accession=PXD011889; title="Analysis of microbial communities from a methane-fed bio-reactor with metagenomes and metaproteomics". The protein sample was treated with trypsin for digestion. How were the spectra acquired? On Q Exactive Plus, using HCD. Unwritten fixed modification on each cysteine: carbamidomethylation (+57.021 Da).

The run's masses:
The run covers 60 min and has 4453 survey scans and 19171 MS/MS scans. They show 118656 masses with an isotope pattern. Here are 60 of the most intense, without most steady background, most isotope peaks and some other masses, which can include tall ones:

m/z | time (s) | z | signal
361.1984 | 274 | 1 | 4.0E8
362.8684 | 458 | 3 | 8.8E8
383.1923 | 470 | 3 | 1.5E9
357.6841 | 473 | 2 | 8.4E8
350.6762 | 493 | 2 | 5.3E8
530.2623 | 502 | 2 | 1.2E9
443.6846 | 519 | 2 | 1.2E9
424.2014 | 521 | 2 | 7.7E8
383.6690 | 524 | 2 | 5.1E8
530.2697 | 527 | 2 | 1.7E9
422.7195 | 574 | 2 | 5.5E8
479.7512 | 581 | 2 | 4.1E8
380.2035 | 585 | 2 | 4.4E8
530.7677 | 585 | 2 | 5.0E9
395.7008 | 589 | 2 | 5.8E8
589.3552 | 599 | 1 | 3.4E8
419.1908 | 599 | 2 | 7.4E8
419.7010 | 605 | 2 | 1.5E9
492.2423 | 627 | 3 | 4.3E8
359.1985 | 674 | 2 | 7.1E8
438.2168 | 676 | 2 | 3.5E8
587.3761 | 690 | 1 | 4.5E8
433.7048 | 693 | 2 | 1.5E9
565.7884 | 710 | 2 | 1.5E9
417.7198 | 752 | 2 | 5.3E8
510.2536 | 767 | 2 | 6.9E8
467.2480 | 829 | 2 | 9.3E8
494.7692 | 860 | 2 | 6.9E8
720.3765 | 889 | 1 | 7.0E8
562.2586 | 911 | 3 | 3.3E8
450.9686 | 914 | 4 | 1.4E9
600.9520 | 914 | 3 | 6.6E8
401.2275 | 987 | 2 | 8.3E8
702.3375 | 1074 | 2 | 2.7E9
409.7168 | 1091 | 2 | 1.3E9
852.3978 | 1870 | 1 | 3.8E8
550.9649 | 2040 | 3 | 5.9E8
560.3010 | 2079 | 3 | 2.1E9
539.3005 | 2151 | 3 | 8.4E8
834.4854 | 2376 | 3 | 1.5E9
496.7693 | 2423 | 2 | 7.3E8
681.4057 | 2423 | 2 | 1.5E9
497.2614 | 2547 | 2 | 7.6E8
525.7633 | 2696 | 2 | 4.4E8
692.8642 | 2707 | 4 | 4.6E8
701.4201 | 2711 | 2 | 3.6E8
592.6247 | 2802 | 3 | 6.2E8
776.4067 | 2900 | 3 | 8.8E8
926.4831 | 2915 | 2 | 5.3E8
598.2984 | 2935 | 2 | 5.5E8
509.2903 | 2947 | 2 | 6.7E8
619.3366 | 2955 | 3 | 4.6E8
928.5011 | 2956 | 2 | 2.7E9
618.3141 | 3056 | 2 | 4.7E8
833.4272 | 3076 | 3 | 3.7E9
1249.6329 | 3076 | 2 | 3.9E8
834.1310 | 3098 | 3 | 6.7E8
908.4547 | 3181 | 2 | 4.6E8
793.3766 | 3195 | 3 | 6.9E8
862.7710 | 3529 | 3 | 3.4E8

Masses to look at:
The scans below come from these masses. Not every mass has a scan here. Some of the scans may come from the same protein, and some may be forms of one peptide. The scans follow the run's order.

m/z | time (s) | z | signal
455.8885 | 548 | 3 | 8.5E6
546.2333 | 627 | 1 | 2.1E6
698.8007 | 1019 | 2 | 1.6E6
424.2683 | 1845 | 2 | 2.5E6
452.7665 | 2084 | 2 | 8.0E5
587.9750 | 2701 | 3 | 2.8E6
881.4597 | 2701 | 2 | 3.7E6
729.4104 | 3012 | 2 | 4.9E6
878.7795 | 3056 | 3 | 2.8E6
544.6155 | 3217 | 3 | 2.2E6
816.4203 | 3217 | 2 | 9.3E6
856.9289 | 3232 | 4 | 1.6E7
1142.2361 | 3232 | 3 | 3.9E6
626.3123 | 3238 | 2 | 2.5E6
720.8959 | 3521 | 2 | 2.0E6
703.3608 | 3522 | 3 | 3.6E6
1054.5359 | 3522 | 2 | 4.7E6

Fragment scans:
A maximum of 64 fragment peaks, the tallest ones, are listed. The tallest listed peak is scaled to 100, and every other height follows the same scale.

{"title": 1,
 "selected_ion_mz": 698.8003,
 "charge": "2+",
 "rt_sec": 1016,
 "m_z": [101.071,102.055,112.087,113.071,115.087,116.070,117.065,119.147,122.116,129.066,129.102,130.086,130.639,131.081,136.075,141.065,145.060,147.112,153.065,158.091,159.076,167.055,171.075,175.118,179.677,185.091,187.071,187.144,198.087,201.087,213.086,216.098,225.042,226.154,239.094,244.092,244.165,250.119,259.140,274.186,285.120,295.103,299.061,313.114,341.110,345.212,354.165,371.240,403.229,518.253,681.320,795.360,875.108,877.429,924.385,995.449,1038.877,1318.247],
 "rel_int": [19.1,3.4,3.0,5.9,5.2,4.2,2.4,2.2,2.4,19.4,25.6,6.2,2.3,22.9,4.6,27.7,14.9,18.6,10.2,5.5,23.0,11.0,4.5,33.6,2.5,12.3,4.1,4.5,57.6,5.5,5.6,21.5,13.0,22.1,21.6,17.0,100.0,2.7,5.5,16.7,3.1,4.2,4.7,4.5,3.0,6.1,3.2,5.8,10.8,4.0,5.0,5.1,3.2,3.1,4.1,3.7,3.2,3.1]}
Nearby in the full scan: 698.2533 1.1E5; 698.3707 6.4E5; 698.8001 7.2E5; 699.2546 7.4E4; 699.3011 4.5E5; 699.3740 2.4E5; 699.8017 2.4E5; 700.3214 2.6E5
Fragment ions:
y1: 175.118
y2: 274.186
y3: 403.229
y4: 518.253
y5: 681.320
y6: 795.360
y8: 995.449
b2: 159.076
b3: 216.098
y1-NH3: 158.091
b2-H2O: 141.065
b3-H2O: 198.087
a2: 131.081
internal GAD: 244.092
Imm-E: 102.055
Imm-R-NH3: 112.087
Imm-Y: 136.075
Top hit: ASGADAENYDEVR
Certainty: 0.99
Source protein: Probable transcriptional regulatory protein LMG27198_03830 (LMG27198_03830, A0A9W6GQY7, Methylocystis echinoides)

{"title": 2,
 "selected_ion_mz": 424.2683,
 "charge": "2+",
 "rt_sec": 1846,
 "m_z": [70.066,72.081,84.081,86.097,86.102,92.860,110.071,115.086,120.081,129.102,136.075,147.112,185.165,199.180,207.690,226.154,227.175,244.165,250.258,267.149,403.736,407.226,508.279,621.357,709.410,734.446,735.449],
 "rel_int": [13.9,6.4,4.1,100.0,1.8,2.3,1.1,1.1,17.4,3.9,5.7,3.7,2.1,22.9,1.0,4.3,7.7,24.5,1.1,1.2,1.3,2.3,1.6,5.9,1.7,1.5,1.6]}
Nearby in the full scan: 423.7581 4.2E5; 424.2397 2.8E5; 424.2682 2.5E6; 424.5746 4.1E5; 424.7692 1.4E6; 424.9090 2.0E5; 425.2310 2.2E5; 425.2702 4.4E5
Fragment ions:
y1: 147.112
y2: 244.165
y3: 407.226
y4: 508.279
y5: 621.357
y6: 734.446
b2: 227.175
y1-H2O: 129.102
y2-H2O: 226.154
a2: 199.180
Imm-P: 70.066
Imm-K-NH3: 84.081
Imm-L/I: 86.097
Imm-Y: 136.075
Top hit: LLITYPK
Certainty: 0.99
Source protein: Protein translocase subunit SecY (prlA, A0A9W6GWT5, Methylocystis echinoides)

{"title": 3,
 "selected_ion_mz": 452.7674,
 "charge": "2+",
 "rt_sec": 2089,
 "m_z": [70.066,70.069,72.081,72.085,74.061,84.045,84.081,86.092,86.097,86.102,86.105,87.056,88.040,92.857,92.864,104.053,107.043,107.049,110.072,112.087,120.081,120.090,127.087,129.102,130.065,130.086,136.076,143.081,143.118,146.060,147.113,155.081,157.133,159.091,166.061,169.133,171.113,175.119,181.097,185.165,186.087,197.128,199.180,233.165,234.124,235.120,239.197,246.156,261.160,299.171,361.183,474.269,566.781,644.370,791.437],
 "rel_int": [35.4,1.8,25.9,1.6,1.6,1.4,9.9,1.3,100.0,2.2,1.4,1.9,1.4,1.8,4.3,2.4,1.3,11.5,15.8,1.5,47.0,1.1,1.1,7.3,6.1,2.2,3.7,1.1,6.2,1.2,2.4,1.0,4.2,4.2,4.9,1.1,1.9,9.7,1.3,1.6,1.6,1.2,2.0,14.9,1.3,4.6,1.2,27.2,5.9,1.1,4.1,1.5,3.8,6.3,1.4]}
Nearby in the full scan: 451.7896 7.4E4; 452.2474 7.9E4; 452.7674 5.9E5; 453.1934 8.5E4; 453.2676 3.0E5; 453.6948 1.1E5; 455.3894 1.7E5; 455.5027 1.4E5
Fragment ions:
y1: 175.119
y2: 246.156
y3: 361.183
y4: 474.269
y6: 644.370
y7: 791.437
b2: 261.160
a2: 233.165
internal AV-CO: 143.118
internal AV: 171.113
Imm-V: 72.081
Imm-L/I: 86.097
Imm-R-NH3: 112.087
Imm-F: 120.081
Top hit: LFAVLN[+0.9840]AR
Certainty: 0.99
Source protein: Protein translocase subunit SecA (secA, A0A3G8M881, Methylocystis rosea)

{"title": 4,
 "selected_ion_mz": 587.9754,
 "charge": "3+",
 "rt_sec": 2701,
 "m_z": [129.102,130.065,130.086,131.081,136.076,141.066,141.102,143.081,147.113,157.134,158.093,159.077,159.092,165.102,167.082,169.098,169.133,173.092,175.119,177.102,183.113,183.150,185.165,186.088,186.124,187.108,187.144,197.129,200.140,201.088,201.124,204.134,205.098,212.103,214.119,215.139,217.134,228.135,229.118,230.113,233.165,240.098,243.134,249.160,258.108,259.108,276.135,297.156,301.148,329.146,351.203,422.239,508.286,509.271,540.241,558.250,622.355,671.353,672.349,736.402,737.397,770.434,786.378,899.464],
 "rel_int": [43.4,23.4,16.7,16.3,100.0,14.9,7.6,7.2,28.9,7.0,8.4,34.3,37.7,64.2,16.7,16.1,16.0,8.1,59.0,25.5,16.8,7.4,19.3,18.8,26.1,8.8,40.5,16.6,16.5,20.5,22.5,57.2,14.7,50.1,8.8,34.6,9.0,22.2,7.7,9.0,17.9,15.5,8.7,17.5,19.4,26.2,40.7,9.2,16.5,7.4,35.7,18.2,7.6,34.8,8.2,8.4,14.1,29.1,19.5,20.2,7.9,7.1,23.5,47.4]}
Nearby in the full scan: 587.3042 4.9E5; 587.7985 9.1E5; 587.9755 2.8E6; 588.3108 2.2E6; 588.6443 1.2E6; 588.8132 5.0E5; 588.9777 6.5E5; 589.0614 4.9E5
Fragment ions:
y1: 147.113
y2: 204.134
y3: 351.203
y4: 422.239
y5: 509.271
y6: 622.355
y7: 736.402
b2: 159.077
b3: 230.113
b4: 301.148
b6: 558.250
y1-H2O: 129.102
y1-NH3: 130.086
y2-H2O: 186.124
y2-NH3: 187.108
b2-H2O: 141.066
b3-H2O: 212.103
b6-H2O: 540.241
a2: 131.081
internal AFG: 276.135
internal AEQ: 329.146
Top hit: ASAAEQLAANVNLSAFGK
Certainty: 0.99
Source protein: Protein translocase subunit SecY (prlA, A0A9W6GWT5, Methylocystis echinoides)

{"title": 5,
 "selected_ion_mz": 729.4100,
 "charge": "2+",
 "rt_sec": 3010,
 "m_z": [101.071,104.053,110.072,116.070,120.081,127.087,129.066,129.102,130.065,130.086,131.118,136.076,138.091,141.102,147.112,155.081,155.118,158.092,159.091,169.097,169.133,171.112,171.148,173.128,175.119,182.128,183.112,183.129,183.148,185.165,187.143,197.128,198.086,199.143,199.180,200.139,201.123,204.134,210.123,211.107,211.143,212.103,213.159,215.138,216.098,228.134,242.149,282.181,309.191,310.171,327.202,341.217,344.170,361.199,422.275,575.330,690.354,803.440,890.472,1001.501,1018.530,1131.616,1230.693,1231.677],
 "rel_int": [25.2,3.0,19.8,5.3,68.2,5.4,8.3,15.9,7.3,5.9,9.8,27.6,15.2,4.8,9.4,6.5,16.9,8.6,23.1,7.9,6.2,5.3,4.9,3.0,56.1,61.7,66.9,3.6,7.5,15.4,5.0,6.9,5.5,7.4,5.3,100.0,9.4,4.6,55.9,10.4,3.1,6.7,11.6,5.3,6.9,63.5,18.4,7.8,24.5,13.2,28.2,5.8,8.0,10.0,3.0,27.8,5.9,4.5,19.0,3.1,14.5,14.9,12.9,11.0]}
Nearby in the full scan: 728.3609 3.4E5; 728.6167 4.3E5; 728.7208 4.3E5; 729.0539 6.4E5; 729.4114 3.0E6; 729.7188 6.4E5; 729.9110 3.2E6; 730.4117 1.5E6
Fragment ions:
y1: 175.119
y2: 361.199
y4: 575.330
y5: 690.354
y6: 803.440
y7: 890.472
y8: 1018.530
y9: 1131.616
y10: 1230.693
b2: 228.134
b3: 327.202
y1-NH3: 158.092
y2-NH3: 344.170
y8-NH3: 1001.501
b2-H2O: 210.123
b2-NH3: 211.107
b3-H2O: 309.191
b4-H2O: 422.275
a1: 101.071
a2: 200.139
internal VV-CO: 171.148
internal SL-CO: 173.128
internal SL-H2O: 183.112
internal VL-CO: 185.165
internal TL-CO: 187.143
internal TL-H2O: 197.128
internal QS-H2O: 198.086
internal VV: 199.143
internal SL: 201.123
internal VL: 213.159
internal TL: 215.138
internal QS: 216.098
internal LQ: 242.149
internal VLQ: 341.217
Imm-W: 159.091
Top hit: QVVLQSLDTLWR
Certainty: 0.99
Source protein: Protein translocase subunit SecA (secA, A0A3G8M881, Methylocystis rosea)

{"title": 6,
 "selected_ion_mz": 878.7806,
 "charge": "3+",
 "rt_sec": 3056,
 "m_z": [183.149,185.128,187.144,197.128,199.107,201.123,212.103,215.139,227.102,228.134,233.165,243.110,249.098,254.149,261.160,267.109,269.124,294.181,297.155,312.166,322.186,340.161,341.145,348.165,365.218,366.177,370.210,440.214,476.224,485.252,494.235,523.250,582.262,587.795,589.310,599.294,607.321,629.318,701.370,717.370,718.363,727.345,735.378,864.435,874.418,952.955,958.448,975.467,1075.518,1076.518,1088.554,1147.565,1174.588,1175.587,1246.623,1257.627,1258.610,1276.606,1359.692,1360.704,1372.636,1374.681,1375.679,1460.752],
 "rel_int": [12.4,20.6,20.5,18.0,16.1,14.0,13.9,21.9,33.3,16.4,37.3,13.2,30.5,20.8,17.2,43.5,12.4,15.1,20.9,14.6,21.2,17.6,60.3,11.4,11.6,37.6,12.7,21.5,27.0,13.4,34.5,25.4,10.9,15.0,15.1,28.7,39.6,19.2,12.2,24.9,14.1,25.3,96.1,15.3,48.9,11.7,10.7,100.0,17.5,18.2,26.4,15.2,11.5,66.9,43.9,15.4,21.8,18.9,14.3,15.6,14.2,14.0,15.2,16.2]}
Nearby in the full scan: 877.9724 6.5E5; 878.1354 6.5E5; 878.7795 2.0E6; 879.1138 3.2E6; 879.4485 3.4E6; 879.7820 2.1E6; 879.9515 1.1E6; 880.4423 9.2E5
Fragment ions: nothing assigned
Top hit: no confident match

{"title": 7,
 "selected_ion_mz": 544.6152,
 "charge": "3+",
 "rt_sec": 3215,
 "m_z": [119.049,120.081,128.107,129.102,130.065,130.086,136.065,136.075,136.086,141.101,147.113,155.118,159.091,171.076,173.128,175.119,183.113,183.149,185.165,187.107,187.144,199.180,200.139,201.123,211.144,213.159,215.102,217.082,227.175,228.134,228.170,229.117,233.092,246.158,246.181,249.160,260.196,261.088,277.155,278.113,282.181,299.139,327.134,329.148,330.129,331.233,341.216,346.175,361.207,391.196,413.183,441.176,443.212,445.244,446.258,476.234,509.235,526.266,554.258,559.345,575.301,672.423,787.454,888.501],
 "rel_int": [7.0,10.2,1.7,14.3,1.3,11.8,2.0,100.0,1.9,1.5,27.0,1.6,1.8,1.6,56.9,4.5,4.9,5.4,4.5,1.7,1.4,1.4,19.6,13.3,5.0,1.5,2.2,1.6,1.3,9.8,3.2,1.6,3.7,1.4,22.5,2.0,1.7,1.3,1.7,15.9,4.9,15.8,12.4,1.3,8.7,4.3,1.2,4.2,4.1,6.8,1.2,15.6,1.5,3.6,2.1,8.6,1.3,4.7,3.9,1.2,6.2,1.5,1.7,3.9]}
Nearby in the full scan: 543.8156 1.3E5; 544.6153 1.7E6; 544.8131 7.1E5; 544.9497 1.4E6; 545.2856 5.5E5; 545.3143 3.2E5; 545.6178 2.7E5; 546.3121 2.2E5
Fragment ions:
y1: 147.113
y2: 246.181
y3: 361.207
y4: 476.234
y5: 575.301
b2: 327.134
b3: 441.176
b4: 554.258
y1-H2O: 129.102
y1-NH3: 130.086
y2-H2O: 228.170
a2: 299.139
a3: 413.183
a4: 526.266
internal LV-CO: 185.165
internal VD-CO: 187.107
internal II-CO: 199.180
internal NI-CO: 200.139
internal LV: 213.159
internal VD: 215.102
internal II: 227.175
internal NI: 228.134
internal IY-CO: 249.160
internal IY: 277.155
internal YN: 278.113
internal VDD: 330.129
internal NII: 341.216
internal YNI: 391.196
internal LVDD: 443.212
Imm-Y: 136.075
Top hit: YYNIIYNLVDDVK
Certainty: 0.99
Source protein: Translation initiation factor IF-2 (infB, A0A9W6GRH0, Methylocystis echinoides)

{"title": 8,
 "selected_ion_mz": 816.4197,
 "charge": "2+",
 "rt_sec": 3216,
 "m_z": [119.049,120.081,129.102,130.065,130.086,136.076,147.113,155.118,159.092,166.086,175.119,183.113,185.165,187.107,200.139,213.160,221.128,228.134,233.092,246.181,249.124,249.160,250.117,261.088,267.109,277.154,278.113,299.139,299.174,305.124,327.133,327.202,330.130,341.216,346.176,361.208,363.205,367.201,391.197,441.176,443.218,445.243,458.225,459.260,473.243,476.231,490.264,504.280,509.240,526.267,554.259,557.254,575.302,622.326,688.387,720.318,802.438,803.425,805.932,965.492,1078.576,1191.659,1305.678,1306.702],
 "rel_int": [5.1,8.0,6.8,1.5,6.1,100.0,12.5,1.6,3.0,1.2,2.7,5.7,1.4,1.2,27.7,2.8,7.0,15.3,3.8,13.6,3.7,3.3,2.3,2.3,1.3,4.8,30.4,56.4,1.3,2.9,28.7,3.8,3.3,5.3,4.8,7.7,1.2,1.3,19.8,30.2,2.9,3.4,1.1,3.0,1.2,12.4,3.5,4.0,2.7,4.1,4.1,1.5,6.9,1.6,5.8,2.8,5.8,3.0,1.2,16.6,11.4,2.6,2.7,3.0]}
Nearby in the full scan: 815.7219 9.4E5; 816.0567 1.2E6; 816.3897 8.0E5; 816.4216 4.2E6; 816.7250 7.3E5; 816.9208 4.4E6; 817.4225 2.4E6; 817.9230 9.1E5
Same neutral mass as scan 7, at another charge and at about the same time. Recurring here: scan 7's b2, b3, b4, y1, y2, y3, y4 and y5.
Fragment ions:
y1: 147.113
y2: 246.181
y3: 361.208
y4: 476.231
y5: 575.302
y6: 688.387
y8: 965.492
y9: 1078.576
y10: 1191.659
b2: 327.133
b3: 441.176
b4: 554.259
y1-H2O: 129.102
y1-NH3: 130.086
y4-H2O: 458.225
a2: 299.139
a4: 526.267
internal LV-CO: 185.165
internal NI-CO: 200.139
internal LV: 213.160
internal NI: 228.134
internal IY-CO: 249.160
internal YN-CO: 250.117
internal IY: 277.154
internal YN: 278.113
internal NLV: 327.202
internal VDD: 330.130
internal NII: 341.216
internal YNI: 391.197
internal YNLV: 490.264
internal YNII: 504.280
Imm-Y: 136.076
Top hit: YYNIIYNLVDDVK
Certainty: 0.99
Source protein: Translation initiation factor IF-2 (infB, A0A9W6GRH0, Methylocystis echinoides)

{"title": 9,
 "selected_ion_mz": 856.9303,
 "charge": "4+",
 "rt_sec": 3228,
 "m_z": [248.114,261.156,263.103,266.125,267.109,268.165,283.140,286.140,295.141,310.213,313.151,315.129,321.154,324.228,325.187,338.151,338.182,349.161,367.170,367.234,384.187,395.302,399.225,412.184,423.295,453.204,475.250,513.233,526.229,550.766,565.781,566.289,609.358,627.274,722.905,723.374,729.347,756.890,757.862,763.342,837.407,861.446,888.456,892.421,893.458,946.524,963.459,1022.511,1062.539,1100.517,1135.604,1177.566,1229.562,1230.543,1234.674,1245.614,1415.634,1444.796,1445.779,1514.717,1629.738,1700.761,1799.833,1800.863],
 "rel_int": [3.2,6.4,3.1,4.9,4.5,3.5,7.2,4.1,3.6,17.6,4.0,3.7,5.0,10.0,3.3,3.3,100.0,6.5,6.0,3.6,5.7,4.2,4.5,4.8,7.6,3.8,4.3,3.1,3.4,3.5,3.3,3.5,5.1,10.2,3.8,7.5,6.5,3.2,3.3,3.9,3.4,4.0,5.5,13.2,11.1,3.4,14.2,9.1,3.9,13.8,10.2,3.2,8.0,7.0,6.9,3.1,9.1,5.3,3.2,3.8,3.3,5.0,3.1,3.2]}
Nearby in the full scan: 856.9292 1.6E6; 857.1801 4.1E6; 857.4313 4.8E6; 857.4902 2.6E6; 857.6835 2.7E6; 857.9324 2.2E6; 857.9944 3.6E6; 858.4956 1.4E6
Fragment ions:
y2: 338.182
y3: 453.204
y4: 566.289
y5: 729.347
y6: 892.421
b3: 313.151
b4: 384.187
b5: 513.233
b6: 627.274
b8: 837.407
y2-NH3: 321.154
b3-H2O: 295.141
internal HGA: 266.125
internal PNA: 283.140
internal VAD: 286.140
internal NAE: 315.129
internal PLI: 324.228
internal NPL: 325.187
internal LVAD: 399.225
internal PNAE: 412.184
internal PILV: 423.295
internal PNAEN: 526.229
internal PILVAD: 609.358
Top hit: TPNAENPLIHGAAPILVADVWEHSYYIDYR
Certainty: 0.90
Source protein: Superoxide dismutase (EHO51_08555, A0A3G8M5B5, Methylocystis rosea)

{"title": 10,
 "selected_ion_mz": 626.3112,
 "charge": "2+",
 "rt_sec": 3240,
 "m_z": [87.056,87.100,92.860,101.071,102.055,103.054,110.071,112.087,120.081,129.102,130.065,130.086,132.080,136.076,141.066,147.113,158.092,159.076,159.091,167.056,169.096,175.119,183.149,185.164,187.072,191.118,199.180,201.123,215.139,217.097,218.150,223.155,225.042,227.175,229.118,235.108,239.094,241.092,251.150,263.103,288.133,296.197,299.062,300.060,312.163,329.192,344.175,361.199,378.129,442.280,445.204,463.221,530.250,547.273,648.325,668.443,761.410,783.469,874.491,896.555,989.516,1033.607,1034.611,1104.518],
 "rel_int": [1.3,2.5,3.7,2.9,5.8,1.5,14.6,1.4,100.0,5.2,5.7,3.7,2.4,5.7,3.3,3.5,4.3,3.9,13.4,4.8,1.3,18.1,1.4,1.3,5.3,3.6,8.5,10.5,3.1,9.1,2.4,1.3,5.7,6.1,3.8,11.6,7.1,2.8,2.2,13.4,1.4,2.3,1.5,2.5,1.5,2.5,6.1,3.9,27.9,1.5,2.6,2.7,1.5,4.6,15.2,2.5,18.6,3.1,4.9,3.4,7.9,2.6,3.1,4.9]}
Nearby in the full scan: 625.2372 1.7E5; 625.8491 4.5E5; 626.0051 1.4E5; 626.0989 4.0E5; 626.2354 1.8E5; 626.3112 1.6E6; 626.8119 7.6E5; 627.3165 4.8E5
Fragment ions:
y1: 175.119
y2: 361.199
y3: 547.273
y4: 648.325
y5: 761.410
y6: 874.491
y7: 989.516
b2: 263.103
b3: 378.129
y1-NH3: 158.092
y2-NH3: 344.175
y3-NH3: 530.250
a2: 235.108
internal IL-CO: 199.180
internal DI-CO: 201.123
internal LT: 215.139
internal IL: 227.175
internal DI: 229.118
internal TW: 288.133
Imm-R-NH3: 112.087
Imm-F: 120.081
Imm-W: 159.091
Top hit: FDDILTWWR
Certainty: 0.99
Source protein: Glutamate--tRNA ligase (gltX, A0ABX6EJR6, Methylocystis rosea)

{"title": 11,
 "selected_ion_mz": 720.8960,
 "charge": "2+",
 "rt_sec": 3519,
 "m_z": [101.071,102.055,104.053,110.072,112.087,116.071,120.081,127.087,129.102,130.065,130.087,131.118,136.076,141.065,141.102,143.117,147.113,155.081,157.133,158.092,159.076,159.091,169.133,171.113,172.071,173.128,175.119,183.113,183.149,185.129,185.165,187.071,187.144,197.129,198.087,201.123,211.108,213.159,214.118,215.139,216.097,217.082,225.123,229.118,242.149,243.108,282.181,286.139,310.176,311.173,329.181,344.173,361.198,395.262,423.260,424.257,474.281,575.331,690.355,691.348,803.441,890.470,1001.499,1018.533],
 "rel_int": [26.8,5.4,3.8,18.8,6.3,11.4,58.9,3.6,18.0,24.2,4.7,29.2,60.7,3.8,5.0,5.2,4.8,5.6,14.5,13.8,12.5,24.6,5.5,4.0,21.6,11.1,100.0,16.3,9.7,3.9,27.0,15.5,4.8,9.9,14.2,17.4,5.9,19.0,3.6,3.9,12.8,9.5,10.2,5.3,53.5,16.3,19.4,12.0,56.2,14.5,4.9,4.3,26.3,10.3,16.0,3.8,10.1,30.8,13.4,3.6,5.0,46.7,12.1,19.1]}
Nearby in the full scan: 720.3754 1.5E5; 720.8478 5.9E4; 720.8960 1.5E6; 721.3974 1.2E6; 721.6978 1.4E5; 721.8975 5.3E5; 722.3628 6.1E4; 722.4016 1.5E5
Compared with scan 5, the neutral mass is about 17.03 Da lighter. The peaks in common include scan 5's y1, y2, y4, y5, y6, y7 and y8. Shifted by that mass: that scan's b2 to 211.108, b3 to 310.176.
Fragment ions:
y1: 175.119
y2: 361.198
y3: 474.281
y4: 575.331
y5: 690.355
y6: 803.441
y7: 890.470
y8: 1018.533
b2: 211.108
b3: 310.176
b4: 423.260
y1-NH3: 158.092
y2-NH3: 344.173
y8-NH3: 1001.499
a2: 183.113
a3: 282.181
a4: 395.262
internal LQS-H2O: 311.173
internal LQS: 329.181
Imm-Q: 101.071
Imm-R-NH3: 112.087
Imm-W: 159.091
Top hit: [-17.0265]-QVVLQSLDTLWR
Certainty: 0.99
Source protein: Protein translocase subunit SecA (secA, A0A3G8M881, Methylocystis rosea)

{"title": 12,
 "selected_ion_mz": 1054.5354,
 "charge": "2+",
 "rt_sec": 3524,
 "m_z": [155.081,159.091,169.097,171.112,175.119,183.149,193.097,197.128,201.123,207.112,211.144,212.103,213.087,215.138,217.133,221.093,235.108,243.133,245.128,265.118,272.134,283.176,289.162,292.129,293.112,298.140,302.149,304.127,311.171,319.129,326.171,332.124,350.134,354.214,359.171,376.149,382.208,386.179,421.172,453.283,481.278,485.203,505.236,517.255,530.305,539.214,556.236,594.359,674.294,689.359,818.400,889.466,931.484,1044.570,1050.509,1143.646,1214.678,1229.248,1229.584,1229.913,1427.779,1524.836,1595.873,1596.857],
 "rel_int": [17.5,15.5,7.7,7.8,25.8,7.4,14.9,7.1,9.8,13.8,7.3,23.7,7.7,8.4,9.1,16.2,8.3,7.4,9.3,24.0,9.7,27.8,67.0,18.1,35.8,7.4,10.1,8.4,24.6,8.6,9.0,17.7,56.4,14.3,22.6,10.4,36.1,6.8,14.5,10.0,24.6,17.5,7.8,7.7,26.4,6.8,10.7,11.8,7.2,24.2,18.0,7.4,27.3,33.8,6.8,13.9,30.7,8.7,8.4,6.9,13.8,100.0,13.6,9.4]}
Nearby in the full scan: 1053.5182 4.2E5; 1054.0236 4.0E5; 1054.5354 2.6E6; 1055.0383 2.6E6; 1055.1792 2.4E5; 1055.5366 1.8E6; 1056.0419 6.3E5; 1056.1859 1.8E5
Fragment ions:
y1: 175.119
y2: 289.162
y4: 505.236
y6: 689.359
y7: 818.400
y8: 931.484
y9: 1044.570
y10: 1143.646
y11: 1214.678
y14: 1427.779
y15: 1524.836
y16: 1595.873
b2: 293.112
b3: 350.134
y2-NH3: 272.134
y3-H2O: 386.179
b3-H2O: 332.124
a2: 265.118
internal PG: 155.081
internal AP: 169.097
internal VA: 171.112
internal GY-CO: 193.097
internal LT-H2O: 197.128
internal YA-CO: 207.112
internal PGG: 212.103
internal LT: 215.138
internal GY: 221.093
internal YA: 235.108
internal IE: 243.133
internal GYA: 292.129
internal PGGV: 311.171
internal PGGVA: 382.208
internal EGYA: 421.172
internal PGGVAV: 481.278
Top hit: YEGYAPGGVAVIIEALTDNR
Certainty: 0.99
Source protein: Probable transcriptional regulatory protein LMG27198_03830 (LMG27198_03830, A0A9W6GQY7, Methylocystis echinoides)

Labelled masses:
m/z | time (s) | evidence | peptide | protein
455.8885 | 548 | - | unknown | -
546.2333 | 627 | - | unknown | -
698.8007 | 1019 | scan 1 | ASGADAENYDEVR | Probable transcriptional regulatory protein LMG27198_03830 (A0A9W6GQY7)
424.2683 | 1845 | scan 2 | LLITYPK | prlA
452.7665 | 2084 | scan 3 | LFAVLN[+0.9840]AR | secA
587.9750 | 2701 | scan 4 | ASAAEQLAANVNLSAFGK | prlA
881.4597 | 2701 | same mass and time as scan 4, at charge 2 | ASAAEQLAANVNLSAFGK | prlA
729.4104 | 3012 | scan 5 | QVVLQSLDTLWR | secA
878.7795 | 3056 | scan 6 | unknown | -
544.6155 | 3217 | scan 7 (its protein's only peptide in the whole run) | YYNIIYNLVDDVK | infB (rests on one peptide)
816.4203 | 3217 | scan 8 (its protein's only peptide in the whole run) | YYNIIYNLVDDVK | infB (rests on one peptide)
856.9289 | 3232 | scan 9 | TPNAENPLIHGAAPILVADVWEHSYYIDYR | Superoxide dismutase (A0A3G8M5B5)
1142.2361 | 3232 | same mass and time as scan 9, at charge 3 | TPNAENPLIHGAAPILVADVWEHSYYIDYR | Superoxide dismutase (A0A3G8M5B5)
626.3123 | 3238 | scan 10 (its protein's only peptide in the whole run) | FDDILTWWR | gltX (rests on one peptide)
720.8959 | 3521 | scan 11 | [-17.0265]-QVVLQSLDTLWR | secA
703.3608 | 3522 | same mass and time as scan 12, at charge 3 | YEGYAPGGVAVIIEALTDNR | Probable transcriptional regulatory protein LMG27198_03830 (A0A9W6GQY7)
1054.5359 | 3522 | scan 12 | YEGYAPGGVAVIIEALTDNR | Probable transcriptional regulatory protein LMG27198_03830 (A0A9W6GQY7)

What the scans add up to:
- Scans 1 and 12: 2 peptides of Probable transcriptional regulatory protein LMG27198_03830 (LMG27198_03830, A0A9W6GQY7, Methylocystis echinoides). These scans cover residues 73-105 of its 248 residues.
- Scans 2 and 4: 2 peptides of Protein translocase subunit SecY (prlA, A0A9W6GWT5, Methylocystis echinoides). These scans cover residues 2-19 and 245-251 of its 444 residues.
- Scans 3, 5 and 11: 2 peptides of Protein translocase subunit SecA (secA, A0A3G8M881, Methylocystis rosea). These scans cover residues 487-494 and 781-792 of its 940 residues.